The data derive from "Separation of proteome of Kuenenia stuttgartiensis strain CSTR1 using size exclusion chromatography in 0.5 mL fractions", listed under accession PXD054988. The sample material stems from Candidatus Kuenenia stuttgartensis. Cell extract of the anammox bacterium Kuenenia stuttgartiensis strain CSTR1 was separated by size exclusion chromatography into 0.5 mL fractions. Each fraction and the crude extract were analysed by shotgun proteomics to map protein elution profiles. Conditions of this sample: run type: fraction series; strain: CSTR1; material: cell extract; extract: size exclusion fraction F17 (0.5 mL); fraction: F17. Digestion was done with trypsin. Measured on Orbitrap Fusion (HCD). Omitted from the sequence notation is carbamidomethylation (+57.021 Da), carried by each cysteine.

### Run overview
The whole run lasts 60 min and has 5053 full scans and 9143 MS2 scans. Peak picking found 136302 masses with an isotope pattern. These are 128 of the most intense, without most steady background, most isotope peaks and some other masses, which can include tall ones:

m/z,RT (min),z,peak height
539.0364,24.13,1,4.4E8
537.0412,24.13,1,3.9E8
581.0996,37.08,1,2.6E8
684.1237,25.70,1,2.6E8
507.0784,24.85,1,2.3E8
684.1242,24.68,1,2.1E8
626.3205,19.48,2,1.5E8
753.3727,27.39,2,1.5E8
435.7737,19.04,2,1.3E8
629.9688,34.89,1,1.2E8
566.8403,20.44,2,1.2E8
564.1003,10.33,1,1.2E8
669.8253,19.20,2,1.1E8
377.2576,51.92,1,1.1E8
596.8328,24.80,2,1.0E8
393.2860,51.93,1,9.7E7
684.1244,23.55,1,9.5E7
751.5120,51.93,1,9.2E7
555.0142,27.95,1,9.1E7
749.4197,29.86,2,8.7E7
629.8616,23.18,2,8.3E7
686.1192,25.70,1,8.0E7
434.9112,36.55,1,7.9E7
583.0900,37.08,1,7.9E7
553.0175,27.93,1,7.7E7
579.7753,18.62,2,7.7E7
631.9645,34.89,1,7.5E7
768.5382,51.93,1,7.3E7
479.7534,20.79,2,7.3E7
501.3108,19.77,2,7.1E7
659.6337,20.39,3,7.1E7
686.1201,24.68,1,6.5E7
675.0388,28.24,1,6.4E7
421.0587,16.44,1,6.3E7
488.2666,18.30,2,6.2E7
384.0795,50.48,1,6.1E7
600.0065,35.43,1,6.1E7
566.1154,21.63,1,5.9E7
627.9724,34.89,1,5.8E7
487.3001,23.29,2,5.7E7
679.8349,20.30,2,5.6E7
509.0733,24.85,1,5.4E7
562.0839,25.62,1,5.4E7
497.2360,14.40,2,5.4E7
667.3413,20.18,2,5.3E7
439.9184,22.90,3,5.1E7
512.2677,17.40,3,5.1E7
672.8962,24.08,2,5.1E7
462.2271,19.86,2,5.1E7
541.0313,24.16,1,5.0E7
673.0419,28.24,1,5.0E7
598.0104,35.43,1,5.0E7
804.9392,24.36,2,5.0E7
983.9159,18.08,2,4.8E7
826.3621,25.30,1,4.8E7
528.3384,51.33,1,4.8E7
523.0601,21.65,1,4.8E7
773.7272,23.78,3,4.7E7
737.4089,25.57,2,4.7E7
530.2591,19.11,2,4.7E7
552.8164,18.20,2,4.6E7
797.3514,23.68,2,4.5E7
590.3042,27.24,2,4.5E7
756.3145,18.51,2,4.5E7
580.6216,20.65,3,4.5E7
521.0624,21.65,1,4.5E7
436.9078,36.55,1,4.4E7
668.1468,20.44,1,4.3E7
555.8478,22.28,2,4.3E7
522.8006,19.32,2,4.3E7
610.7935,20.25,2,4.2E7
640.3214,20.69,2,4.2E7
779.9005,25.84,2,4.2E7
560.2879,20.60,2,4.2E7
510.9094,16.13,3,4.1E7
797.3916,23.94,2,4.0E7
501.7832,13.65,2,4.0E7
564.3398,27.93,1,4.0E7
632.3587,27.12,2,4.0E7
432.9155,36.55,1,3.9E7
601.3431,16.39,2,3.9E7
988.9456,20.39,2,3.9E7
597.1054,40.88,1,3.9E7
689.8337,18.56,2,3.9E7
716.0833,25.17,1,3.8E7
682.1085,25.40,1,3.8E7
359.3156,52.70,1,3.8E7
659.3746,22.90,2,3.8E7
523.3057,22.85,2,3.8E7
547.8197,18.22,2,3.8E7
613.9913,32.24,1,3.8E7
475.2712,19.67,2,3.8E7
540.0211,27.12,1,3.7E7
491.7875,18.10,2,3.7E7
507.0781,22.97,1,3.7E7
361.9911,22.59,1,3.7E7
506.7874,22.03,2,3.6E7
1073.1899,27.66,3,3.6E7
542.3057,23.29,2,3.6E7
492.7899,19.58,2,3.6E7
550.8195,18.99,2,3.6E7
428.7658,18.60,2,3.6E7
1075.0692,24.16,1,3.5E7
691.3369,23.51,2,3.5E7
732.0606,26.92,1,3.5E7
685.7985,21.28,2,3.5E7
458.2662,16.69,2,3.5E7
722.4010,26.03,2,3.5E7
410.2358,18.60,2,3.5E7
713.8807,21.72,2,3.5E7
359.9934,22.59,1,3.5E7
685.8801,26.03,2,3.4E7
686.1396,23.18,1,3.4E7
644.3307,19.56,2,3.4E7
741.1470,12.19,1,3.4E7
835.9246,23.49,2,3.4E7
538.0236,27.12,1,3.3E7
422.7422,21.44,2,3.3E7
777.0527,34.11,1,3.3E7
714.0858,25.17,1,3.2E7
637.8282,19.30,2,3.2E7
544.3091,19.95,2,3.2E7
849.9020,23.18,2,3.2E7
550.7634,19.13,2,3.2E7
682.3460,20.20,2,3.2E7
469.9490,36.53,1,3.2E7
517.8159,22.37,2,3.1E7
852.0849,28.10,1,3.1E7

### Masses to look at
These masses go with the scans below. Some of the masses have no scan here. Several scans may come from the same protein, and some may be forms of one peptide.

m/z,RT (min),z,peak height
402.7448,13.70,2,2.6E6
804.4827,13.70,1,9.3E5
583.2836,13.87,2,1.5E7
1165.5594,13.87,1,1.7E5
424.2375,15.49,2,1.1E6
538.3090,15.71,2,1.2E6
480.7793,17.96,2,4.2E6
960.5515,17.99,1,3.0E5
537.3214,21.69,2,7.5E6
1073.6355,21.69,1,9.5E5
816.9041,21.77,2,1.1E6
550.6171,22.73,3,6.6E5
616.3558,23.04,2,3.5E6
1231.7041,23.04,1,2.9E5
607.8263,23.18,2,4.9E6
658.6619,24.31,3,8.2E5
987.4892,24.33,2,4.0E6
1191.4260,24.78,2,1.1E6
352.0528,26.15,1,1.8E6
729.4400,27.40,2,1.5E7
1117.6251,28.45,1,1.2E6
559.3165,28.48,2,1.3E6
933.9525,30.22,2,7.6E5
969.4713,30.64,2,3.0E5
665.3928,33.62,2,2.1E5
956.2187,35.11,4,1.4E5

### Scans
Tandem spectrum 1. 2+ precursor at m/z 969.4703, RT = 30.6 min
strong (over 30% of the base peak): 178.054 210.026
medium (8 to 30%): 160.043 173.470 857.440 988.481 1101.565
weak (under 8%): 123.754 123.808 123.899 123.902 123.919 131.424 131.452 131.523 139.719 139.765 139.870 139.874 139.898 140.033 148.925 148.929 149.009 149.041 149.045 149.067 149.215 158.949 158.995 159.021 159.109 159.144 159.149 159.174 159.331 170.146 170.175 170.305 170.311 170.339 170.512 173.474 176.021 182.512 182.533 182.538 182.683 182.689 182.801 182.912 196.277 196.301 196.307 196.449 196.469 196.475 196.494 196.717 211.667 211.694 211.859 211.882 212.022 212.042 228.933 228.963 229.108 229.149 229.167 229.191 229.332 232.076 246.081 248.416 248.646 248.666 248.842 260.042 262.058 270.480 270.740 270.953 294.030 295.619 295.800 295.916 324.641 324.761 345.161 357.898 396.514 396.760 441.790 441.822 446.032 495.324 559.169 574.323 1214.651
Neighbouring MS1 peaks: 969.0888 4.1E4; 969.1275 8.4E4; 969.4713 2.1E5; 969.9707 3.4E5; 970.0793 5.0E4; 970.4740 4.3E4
Top hit: ACLESYIIMPADLEQGK 70%
Labelled peaks:
574.323,y5
857.440,y8
988.481,y9
1101.565,y10
1214.651,y11
232.076,b2
345.161,b3

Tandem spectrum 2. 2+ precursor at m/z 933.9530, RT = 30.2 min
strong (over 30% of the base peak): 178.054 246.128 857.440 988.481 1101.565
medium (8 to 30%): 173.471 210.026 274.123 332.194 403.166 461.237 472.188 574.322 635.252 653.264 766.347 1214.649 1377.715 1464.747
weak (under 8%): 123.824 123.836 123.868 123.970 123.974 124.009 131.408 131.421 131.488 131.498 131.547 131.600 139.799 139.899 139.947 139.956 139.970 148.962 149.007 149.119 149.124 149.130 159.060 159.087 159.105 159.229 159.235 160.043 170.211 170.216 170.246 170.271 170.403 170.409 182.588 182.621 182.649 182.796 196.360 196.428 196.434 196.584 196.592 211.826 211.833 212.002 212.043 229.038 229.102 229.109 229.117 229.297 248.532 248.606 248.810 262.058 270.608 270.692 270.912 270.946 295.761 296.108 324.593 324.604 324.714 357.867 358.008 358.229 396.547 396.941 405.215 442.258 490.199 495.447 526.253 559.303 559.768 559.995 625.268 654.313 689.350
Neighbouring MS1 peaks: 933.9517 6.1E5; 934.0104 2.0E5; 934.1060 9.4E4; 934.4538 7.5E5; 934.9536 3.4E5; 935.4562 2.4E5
Top hit: CLESYIIMPADLEQGK 99%
Labelled peaks:
332.194,y3
461.237,y4
574.322,y5
689.350,y6
857.440,y8
988.481,y9
1101.565,y10
1214.649,y11
1377.715,y12
1464.747,y13
274.123,b2
403.166,b3
490.199,b4
653.264,b5
766.347,b6
472.188,b4-H2O
635.252,b5-H2O
246.128,a2
625.268,a5
526.253,int PADLE
654.313,int PADLEQ

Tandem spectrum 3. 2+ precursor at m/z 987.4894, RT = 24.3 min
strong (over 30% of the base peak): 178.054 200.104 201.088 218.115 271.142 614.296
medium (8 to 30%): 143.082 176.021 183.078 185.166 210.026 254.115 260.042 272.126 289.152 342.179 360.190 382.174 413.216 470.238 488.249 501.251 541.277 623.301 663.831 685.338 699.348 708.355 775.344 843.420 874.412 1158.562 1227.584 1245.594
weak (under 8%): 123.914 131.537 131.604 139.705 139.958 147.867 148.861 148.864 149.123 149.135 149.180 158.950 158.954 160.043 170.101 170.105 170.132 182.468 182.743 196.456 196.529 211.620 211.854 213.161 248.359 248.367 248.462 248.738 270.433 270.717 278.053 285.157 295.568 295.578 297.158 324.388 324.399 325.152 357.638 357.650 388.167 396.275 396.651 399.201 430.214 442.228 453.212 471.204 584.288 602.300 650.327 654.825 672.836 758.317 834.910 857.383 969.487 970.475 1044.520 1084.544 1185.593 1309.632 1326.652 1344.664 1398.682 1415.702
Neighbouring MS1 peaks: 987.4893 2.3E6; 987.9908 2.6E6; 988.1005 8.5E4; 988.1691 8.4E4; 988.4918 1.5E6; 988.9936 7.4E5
Top hit: IVGCATTGNLGNSVAAQAAQA 99%
Labelled peaks:
218.115,y2
289.152,y3
360.190,y4
488.249,y5
213.161,b2
430.214,b4
501.251,b5
602.300,b6
874.412,b9
1044.520,b11
1158.562,b12
1245.594,b13
1344.664,b14
1415.702,b15
200.104,y2-H2O
201.088,y2-NH3
271.142,y3-H2O
272.126,y3-NH3
342.179,y4-H2O
584.288,b6-H2O
685.338,b7-H2O
857.383,b9-NH3
969.487,b10-H2O
970.475,b10-NH3
1227.584,b13-H2O
1326.652,b14-H2O
1398.682,b15-NH3
185.166,a2
285.157,int GNL
388.167,int VGCA
399.201,int NLGN

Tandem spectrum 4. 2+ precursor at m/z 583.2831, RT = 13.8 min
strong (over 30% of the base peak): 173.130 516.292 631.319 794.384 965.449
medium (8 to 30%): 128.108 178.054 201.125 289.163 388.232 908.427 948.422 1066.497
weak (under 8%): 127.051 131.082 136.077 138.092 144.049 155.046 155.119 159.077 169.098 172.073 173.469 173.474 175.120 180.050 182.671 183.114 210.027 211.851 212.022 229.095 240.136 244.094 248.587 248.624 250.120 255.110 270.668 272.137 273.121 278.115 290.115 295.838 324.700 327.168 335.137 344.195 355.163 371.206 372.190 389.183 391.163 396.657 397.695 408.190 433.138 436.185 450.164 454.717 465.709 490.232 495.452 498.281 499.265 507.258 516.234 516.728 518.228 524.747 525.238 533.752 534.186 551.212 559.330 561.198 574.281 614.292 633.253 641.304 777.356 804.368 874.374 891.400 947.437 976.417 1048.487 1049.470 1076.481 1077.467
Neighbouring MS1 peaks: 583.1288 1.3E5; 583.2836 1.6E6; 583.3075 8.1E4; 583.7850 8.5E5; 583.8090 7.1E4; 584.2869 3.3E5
Top hit: VTGNYDQVNR 99%
Labelled peaks:
175.120,y1
289.163,y2
388.232,y3
516.292,y4
631.319,y5
794.384,y6
397.695,y6^2
908.427,y7
454.717,y7^2
965.449,y8
1066.497,y9
533.752,y9^2
201.125,b2
372.190,b4
272.137,y2-NH3
371.206,y3-NH3
498.281,y4-H2O
499.265,y4-NH3
614.292,y5-NH3
777.356,y6-NH3
389.183,y6-NH3^2
891.400,y7-NH3
947.437,y8-H2O
948.422,y8-NH3
1048.487,y9-H2O
1049.470,y9-NH3
524.747,y9-H2O^2
525.238,y9-NH3^2
183.114,b2-H2O
240.136,b3-H2O
355.163,b4-NH3
518.228,b5-NH3
633.253,b6-NH3
173.130,a2
344.195,a4
574.281,precursor-H2O^2
131.082,int TG-CO
159.077,int TG
172.073,int GN
244.094,int DQ
250.120,int NY-CO
255.110,int TGN-H2O
273.121,int TGN
278.115,int NY
335.137,int GNY
436.185,int TGNY
450.164,int GNYD
136.077,Y immonium

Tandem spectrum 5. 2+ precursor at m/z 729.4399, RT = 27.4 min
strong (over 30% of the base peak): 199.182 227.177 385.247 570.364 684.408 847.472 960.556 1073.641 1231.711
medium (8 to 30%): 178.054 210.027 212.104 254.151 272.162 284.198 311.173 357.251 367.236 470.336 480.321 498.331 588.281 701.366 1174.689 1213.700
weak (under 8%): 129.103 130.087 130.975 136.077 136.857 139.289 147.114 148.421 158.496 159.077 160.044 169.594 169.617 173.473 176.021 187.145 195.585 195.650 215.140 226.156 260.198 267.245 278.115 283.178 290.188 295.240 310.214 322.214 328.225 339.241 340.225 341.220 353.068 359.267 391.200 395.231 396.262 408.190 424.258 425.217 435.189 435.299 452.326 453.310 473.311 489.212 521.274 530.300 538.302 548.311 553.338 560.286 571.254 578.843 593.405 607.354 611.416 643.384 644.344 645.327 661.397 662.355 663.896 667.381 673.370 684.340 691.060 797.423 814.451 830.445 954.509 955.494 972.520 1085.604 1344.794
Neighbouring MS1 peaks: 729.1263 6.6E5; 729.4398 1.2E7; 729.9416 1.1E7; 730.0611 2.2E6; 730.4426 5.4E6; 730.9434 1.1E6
Top hit: IIGTLIYNPNVIK 99%
Labelled peaks:
147.114,y1
260.198,y2
359.267,y3
473.311,y4
570.364,y5
684.408,y6
847.472,y7
960.556,y8
1073.641,y9
1174.689,y10
1231.711,y11
1344.794,y12
227.177,b2
284.198,b3
385.247,b4
498.331,b5
611.416,b6
129.103,y1-H2O
130.087,y1-NH3
553.338,y5-NH3
667.381,y6-NH3
830.445,y7-NH3
578.843,y10-H2O^2
1213.700,y11-H2O
607.354,y11-H2O^2
663.896,y12-H2O^2
367.236,b4-H2O
480.321,b5-H2O
593.405,b6-H2O
199.182,a2
357.251,a4
470.336,a5
159.077,int GT
187.145,int TL-CO
212.104,int NP
215.140,int TL
254.151,int IGT-H2O
272.162,int IGT
278.115,int YN
310.214,int TLI-H2O
311.173,int PNV
328.225,int TLI
391.200,int IYN
424.258,int PNVI
425.217,int NPNV
489.212,int YNPN
136.077,Y immonium

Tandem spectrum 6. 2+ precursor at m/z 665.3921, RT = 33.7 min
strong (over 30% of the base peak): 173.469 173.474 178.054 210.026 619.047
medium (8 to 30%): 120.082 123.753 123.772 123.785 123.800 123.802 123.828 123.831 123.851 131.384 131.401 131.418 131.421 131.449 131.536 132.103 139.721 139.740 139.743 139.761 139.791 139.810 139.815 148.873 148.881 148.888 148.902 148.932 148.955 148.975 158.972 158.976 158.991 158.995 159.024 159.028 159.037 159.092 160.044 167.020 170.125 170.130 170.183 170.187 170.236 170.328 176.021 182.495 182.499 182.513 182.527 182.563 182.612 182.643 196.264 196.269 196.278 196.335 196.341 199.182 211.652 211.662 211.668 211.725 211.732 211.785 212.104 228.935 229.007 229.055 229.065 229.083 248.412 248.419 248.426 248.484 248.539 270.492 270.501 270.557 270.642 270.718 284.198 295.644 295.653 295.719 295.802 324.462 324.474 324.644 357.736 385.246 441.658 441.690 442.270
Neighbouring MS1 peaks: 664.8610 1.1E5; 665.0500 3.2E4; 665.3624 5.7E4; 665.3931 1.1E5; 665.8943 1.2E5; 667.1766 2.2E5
Top hit: IIGTLIYNPNVI 25%
Labelled peaks:
132.103,y1
442.270,y4
284.198,b3
385.246,b4
199.182,a2

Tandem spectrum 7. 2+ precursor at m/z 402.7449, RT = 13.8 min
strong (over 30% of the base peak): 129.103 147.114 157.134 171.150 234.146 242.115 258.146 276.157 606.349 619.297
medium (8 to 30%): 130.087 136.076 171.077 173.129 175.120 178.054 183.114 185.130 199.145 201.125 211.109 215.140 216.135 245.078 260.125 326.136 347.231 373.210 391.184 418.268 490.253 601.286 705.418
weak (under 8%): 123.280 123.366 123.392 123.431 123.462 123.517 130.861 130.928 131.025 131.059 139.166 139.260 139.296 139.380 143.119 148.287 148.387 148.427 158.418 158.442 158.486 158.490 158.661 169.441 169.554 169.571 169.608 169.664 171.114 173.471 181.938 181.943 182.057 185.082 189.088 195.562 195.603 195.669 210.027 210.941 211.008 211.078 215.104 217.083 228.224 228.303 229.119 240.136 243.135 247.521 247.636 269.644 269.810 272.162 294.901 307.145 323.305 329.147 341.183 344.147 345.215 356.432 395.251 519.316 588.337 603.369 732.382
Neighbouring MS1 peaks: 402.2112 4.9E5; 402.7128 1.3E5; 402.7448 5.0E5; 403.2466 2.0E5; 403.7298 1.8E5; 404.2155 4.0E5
Top hit: VVSTALSK 99%
Labelled peaks:
147.114,y1
234.146,y2
347.231,y3
418.268,y4
519.316,y5
606.349,y6
705.418,y7
199.145,b2
129.103,y1-H2O
130.087,y1-NH3
216.135,y2-H2O
201.125,y4-NH3^2
588.337,y6-H2O
171.150,a2
242.115,int STA-H2O
260.125,int STA
272.162,int ALS
373.210,int STAL

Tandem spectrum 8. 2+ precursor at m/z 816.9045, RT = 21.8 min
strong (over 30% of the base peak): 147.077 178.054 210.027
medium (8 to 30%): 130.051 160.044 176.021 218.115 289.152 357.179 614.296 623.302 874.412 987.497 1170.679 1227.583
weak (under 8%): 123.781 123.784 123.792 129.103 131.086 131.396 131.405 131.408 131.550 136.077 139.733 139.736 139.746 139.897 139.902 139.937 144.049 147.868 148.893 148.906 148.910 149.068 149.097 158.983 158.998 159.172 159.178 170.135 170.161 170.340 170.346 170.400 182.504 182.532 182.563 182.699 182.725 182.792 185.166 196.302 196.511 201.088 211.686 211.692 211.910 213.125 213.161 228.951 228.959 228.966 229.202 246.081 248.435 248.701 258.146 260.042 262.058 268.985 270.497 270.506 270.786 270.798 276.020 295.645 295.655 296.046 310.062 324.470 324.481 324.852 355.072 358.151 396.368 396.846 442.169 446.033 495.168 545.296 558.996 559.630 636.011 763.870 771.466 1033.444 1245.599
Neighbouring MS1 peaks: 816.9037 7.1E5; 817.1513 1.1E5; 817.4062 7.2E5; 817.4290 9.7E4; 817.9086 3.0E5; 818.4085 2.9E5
Against scan 3, the neutral mass is about 341.17 Da lighter. Shared peaks include scan 3's b2, b9 and b13. Shifted by that mass: scan 3's y5 to 147.077 (y1 here).
Top hit: IVGCATTGNLGNSVAAQ 90%
Labelled peaks:
147.077,y1
218.115,y2
289.152,y3
213.161,b2
874.412,b9
987.497,b10
1245.599,b13
130.051,y1-NH3
201.088,y2-NH3
1227.583,b13-H2O
185.166,a2

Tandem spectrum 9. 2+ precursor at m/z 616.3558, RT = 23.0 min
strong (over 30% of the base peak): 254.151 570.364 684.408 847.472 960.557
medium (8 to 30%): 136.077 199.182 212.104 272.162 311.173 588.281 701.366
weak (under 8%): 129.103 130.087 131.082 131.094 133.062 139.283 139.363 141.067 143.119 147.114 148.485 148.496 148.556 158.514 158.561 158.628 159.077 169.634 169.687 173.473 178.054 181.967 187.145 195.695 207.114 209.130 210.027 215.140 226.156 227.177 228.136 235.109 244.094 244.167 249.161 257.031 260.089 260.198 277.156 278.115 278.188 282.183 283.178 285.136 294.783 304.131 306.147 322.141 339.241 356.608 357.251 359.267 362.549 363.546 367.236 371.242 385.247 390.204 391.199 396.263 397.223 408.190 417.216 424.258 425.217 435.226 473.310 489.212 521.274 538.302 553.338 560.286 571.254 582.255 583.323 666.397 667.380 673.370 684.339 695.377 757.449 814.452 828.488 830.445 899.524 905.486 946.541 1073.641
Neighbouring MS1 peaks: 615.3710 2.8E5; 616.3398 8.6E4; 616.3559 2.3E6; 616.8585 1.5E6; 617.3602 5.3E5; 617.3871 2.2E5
Against scan 5, the neutral mass is about 226.17 Da lighter. Recurring here: scan 5's y2, y3, y4, y5, y6, y7, y8 and y9. Shifted by that mass: that scan's b4 to 159.077 (b2 here), b5 to 272.162 (b3 here), b6 to 385.247 (b4 here).
Top hit: GTLIYNPNVIK 99%
Labelled peaks:
147.114,y1
260.198,y2
359.267,y3
473.310,y4
570.364,y5
684.408,y6
847.472,y7
960.557,y8
1073.641,y9
159.077,b2
272.162,b3
385.247,b4
129.103,y1-H2O
130.087,y1-NH3
553.338,y5-NH3
667.380,y6-NH3
830.445,y7-NH3
141.067,b2-H2O
254.151,b3-H2O
367.236,b4-H2O
131.082,a2
244.167,a3
357.251,a4
187.145,int TL-CO
199.182,int LI-CO
212.104,int NP
215.140,int TL
227.177,int LI
249.161,int IY-CO
277.156,int IY
278.115,int YN
311.173,int PNV
391.199,int IYN
424.258,int PNVI
425.217,int NPNV
489.212,int YNPN
136.077,Y immonium

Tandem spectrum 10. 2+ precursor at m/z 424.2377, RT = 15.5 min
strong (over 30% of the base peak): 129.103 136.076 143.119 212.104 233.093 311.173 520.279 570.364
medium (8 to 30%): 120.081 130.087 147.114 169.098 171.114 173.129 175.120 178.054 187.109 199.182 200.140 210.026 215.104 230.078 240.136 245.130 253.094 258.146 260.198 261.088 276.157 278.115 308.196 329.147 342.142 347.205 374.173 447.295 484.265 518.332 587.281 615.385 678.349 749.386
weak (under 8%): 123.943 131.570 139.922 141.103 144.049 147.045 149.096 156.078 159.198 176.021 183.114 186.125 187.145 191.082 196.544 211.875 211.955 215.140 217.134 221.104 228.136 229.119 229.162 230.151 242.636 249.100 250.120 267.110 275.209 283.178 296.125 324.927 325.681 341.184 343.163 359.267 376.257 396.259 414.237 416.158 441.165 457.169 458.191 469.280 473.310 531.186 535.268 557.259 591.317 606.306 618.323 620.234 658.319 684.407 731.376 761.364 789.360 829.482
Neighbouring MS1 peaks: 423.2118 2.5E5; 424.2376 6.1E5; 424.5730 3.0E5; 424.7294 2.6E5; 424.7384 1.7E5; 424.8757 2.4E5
Compared with scan 9, the neutral mass is about 384.24 Da lighter. The peaks in common include scan 9's y1, y2, y3, y4, y5 and y6.
Top hit: YNPNVIK 95%
Labelled peaks:
147.114,y1
260.198,y2
359.267,y3
473.310,y4
570.364,y5
684.407,y6
278.115,b2
129.103,y1-H2O
130.087,y1-NH3
261.088,b2-NH3
250.120,a2
136.076,Y immonium

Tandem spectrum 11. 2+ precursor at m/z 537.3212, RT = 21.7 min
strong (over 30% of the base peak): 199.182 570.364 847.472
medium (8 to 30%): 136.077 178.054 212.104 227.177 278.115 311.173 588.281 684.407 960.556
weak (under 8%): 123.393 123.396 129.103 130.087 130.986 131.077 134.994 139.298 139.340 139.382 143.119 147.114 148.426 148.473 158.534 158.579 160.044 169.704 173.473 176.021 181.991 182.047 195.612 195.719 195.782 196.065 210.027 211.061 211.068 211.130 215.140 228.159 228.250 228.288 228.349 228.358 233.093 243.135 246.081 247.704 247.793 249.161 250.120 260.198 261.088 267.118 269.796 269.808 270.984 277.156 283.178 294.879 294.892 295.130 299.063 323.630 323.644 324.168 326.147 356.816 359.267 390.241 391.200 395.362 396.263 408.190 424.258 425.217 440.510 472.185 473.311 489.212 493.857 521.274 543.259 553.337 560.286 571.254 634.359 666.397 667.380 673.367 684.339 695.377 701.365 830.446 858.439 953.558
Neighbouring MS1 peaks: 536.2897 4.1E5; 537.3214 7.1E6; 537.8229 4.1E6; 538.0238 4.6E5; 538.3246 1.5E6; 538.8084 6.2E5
Compared with scan 9, the neutral mass is about 158.07 Da lighter. Recurring here: scan 9's y1, y2, y3, y4, y5, y6, y7 and y8. Moved by the same mass: that scan's b4 to 227.177 (b2 here).
Top hit: LIYNPNVIK 99%
Labelled peaks:
147.114,y1
260.198,y2
359.267,y3
473.311,y4
570.364,y5
684.407,y6
847.472,y7
960.556,y8
227.177,b2
390.241,b3
129.103,y1-H2O
130.087,y1-NH3
553.337,y5-NH3
667.380,y6-NH3
830.446,y7-NH3
199.182,a2
212.104,int NP
249.161,int IY-CO
250.120,int YN-CO
277.156,int IY
278.115,int YN
311.173,int PNV
326.147,int NPN
391.200,int IYN
424.258,int PNVI
425.217,int NPNV
489.212,int YNPN
136.077,Y immonium

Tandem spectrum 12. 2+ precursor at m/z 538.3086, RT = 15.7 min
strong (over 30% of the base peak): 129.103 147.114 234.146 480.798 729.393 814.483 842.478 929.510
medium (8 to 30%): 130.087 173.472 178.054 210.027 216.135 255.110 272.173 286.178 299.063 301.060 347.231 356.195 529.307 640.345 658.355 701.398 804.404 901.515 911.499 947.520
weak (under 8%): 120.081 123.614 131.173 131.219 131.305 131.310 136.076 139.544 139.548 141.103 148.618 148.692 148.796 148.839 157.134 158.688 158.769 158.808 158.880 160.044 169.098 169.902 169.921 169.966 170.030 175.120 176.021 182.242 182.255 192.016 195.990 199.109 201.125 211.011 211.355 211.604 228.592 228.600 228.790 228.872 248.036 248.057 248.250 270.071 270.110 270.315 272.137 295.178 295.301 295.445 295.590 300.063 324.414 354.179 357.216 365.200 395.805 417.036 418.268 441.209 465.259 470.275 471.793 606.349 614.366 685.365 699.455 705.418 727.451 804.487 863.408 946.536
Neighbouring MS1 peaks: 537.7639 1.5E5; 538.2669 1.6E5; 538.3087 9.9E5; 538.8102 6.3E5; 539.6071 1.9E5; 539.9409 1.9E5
Compared with scan 7, this peptide measures about 271.13 Da heavier. The peaks in common include that scan's y1, y2, y3, y4, y6 and y7. Shifted by that mass: scan 7's b2 to 470.275 (b4 here).
Top hit: DRVVSTALSK 99%
Labelled peaks:
147.114,y1
234.146,y2
347.231,y3
418.268,y4
606.349,y6
705.418,y7
804.487,y8
480.798,y9^2
272.137,b2
470.275,b4
658.355,b6
729.393,b7
365.200,b7^2
842.478,b8
929.510,b9
465.259,b9^2
129.103,y1-H2O
130.087,y1-NH3
216.135,y2-H2O
471.793,y9-H2O^2
255.110,b2-NH3
354.179,b3-NH3
640.345,b6-H2O
356.195,b7-H2O^2
911.499,b9-H2O
701.398,a7
814.483,a8
901.515,a9
529.307,precursor-H2O^2
201.125,int LS
286.178,int VVS

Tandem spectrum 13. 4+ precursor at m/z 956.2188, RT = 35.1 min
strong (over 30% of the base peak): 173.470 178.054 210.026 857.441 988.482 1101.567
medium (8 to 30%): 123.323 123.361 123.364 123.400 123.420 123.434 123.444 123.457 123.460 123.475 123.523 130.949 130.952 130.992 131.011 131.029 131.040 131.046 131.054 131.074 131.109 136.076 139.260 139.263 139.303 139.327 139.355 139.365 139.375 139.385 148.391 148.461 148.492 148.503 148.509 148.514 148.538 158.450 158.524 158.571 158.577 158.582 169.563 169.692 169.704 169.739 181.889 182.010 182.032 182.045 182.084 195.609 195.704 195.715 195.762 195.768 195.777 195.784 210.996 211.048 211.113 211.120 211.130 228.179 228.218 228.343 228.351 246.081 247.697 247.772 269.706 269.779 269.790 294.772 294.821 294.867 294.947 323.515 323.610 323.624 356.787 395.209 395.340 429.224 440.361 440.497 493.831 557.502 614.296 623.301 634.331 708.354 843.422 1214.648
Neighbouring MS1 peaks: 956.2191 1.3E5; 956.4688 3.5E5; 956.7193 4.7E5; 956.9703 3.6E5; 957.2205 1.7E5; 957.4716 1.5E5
Compared with scan 2, the neutral mass is about 1954.95 Da heavier. Recurring here: scan 2's y8, y9, y10 and y11.
Top hit: IVGCATTGNLGNSVAAQAAQACLESYIIMPADLEQGK 60%
Labelled peaks:
857.441,y8
429.224,y8^2
988.482,y9
1101.567,y10
1214.648,y11
136.076,Y immonium

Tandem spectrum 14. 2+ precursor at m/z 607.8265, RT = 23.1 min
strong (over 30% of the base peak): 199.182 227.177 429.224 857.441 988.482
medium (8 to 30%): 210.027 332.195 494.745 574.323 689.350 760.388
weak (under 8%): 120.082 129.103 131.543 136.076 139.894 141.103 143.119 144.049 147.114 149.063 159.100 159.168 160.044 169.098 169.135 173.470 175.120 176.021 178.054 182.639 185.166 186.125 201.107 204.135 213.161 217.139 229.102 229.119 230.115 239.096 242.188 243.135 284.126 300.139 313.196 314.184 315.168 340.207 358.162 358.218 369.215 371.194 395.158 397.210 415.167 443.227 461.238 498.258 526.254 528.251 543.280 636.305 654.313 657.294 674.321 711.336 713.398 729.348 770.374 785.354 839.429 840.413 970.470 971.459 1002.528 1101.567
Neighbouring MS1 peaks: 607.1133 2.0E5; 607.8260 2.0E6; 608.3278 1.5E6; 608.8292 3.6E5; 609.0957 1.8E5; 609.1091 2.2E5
Compared with scan 2, this peptide measures about 652.25 Da lighter. Shared peaks include that scan's y3, y4, y5, y6, y8, y9 and y10.
Top hit: IIMPADLEQGK 99%
Labelled peaks:
147.114,y1
204.135,y2
332.195,y3
461.238,y4
574.323,y5
689.350,y6
760.388,y7
857.441,y8
429.224,y8^2
988.482,y9
494.745,y9^2
1101.567,y10
227.177,b2
358.218,b3
129.103,y1-H2O
186.125,y2-H2O
314.184,y3-H2O
315.168,y3-NH3
443.227,y4-H2O
839.429,y8-H2O
840.413,y8-NH3
970.470,y9-H2O
971.459,y9-NH3
340.207,b3-H2O
199.182,a2
141.103,int PA-CO
169.098,int PA
201.107,int MP-CO
229.102,int MP
229.119,int DL
243.135,int LE
284.126,int PAD
300.139,int MPA
358.162,int DLE
371.194,int LEQ
397.210,int PADL
415.167,int MPAD
526.254,int PADLE
654.313,int PADLEQ

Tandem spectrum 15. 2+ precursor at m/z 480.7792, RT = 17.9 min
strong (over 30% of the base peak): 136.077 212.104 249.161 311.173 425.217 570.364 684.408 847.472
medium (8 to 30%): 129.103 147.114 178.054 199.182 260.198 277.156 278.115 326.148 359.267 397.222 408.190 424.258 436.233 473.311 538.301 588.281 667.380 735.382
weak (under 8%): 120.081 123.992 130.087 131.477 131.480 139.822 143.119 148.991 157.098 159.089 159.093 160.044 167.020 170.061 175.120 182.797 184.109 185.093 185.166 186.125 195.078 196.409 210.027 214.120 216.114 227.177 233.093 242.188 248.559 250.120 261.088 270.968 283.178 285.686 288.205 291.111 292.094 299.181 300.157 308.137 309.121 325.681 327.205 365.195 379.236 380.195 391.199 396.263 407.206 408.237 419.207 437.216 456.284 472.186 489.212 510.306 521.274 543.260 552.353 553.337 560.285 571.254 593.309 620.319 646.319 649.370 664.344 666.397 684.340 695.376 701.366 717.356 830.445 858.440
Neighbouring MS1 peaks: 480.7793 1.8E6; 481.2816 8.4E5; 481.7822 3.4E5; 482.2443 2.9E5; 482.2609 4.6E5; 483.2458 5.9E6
Relative to scan 10, this peptide measures about 113.08 Da heavier. Recurring here: that scan's y1, y2, y3, y4, y5 and y6. Moved by the same mass: that scan's b2 to 391.199 (b3 here).
Top hit: IYNPNVIK 99%
Labelled peaks:
147.114,y1
260.198,y2
359.267,y3
473.311,y4
570.364,y5
285.686,y5^2
684.408,y6
847.472,y7
277.156,b2
391.199,b3
701.366,b6
129.103,y1-H2O
130.087,y1-NH3
242.188,y2-H2O
456.284,y4-NH3
553.337,y5-NH3
667.380,y6-NH3
830.445,y7-NH3
684.340,b6-NH3
249.161,a2
184.109,int NP-CO
186.125,int NV-CO
212.104,int NP
214.120,int NV
250.120,int YN-CO
278.115,int YN
311.173,int PNV
326.148,int NPN
327.205,int NVI
424.258,int PNVI
425.217,int NPNV
489.212,int YNPN
136.077,Y immonium

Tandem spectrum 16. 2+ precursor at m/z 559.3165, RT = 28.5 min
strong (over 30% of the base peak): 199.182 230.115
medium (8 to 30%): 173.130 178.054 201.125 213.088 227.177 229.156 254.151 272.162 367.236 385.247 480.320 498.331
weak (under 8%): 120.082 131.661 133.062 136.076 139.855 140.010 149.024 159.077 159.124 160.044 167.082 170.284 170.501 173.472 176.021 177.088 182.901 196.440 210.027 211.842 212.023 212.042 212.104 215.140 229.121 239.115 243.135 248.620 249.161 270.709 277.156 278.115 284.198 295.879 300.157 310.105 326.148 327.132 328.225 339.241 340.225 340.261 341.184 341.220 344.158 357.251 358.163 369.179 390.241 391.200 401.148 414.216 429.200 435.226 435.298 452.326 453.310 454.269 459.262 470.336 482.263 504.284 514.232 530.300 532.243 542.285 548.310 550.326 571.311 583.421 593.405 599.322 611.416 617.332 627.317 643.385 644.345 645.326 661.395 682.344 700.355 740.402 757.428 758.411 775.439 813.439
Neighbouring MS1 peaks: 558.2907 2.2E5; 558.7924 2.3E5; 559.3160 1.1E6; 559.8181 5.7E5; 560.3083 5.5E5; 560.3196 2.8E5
Against scan 5, this peptide measures about 340.25 Da lighter. The peaks in common include that scan's b2, b3, b4, b5 and b6. Shifted by that mass: scan 5's y4 to 133.062 (y1 here), y5 to 230.115 (y2 here), y6 to 344.158 (y3 here).
Top hit: IIGTLIYNPN 99%
Labelled peaks:
133.062,y1
230.115,y2
344.158,y3
227.177,b2
284.198,b3
385.247,b4
498.331,b5
611.416,b6
212.104,y2-H2O
213.088,y2-NH3
326.148,y3-H2O
327.132,y3-NH3
367.236,b4-H2O
480.320,b5-H2O
593.405,b6-H2O
199.182,a2
357.251,a4
470.336,a5
583.421,a6
159.077,int GT
215.140,int TL
249.161,int IY-CO
254.151,int IGT-H2O
272.162,int IGT
277.156,int IY
278.115,int YN
328.225,int TLI
390.241,int LIY
391.200,int IYN
504.284,int LIYN
136.076,Y immonium

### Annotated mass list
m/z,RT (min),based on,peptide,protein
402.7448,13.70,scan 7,VVSTALSK,thrC
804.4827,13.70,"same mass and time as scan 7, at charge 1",VVSTALSK,thrC
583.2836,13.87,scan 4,VTGNYDQVNR,thrC
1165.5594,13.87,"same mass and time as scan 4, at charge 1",VTGNYDQVNR,thrC
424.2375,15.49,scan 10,YNPNVIK,thrC
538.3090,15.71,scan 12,DRVVSTALSK,thrC
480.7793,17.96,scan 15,IYNPNVIK,thrC
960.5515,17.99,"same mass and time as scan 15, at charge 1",IYNPNVIK,thrC
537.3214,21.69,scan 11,LIYNPNVIK,thrC
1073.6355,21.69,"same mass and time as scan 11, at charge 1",LIYNPNVIK,thrC
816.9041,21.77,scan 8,IVGCATTGNLGNSVAAQ,thrC
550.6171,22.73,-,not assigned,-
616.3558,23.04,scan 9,GTLIYNPNVIK,thrC
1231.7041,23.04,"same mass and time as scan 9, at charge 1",GTLIYNPNVIK,thrC
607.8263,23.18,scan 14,IIMPADLEQGK,thrC
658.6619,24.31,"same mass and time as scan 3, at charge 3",IVGCATTGNLGNSVAAQAAQA,thrC
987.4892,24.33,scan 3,IVGCATTGNLGNSVAAQAAQA,thrC
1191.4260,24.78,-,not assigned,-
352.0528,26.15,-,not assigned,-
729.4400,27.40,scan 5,IIGTLIYNPNVIK,thrC
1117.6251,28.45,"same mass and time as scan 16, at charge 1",IIGTLIYNPN,thrC
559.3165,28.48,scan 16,IIGTLIYNPN,thrC
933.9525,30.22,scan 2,CLESYIIMPADLEQGK,thrC
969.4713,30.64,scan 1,ACLESYIIMPADLEQGK (uncertain),"thrC, if the peptide is right"
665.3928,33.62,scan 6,IIGTLIYNPNVI (only a guess),"thrC, if the peptide is right"
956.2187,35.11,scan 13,IVGCATTGNLGNSVAAQAAQACLESYIIMPADLEQGK (uncertain),"thrC, if the peptide is right"

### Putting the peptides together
- Scans 2, 3, 4, 5, 7, 8, 9, 10, 11, 12, 14, 15 and 16: 13 peptides of Threonine synthase (thrC, Q1PUL7, Kuenenia stuttgartiensis). These scans cover residues 119-128 and 136-195 of its 422 residues. Scans 1, 6 and 13 may belong here too.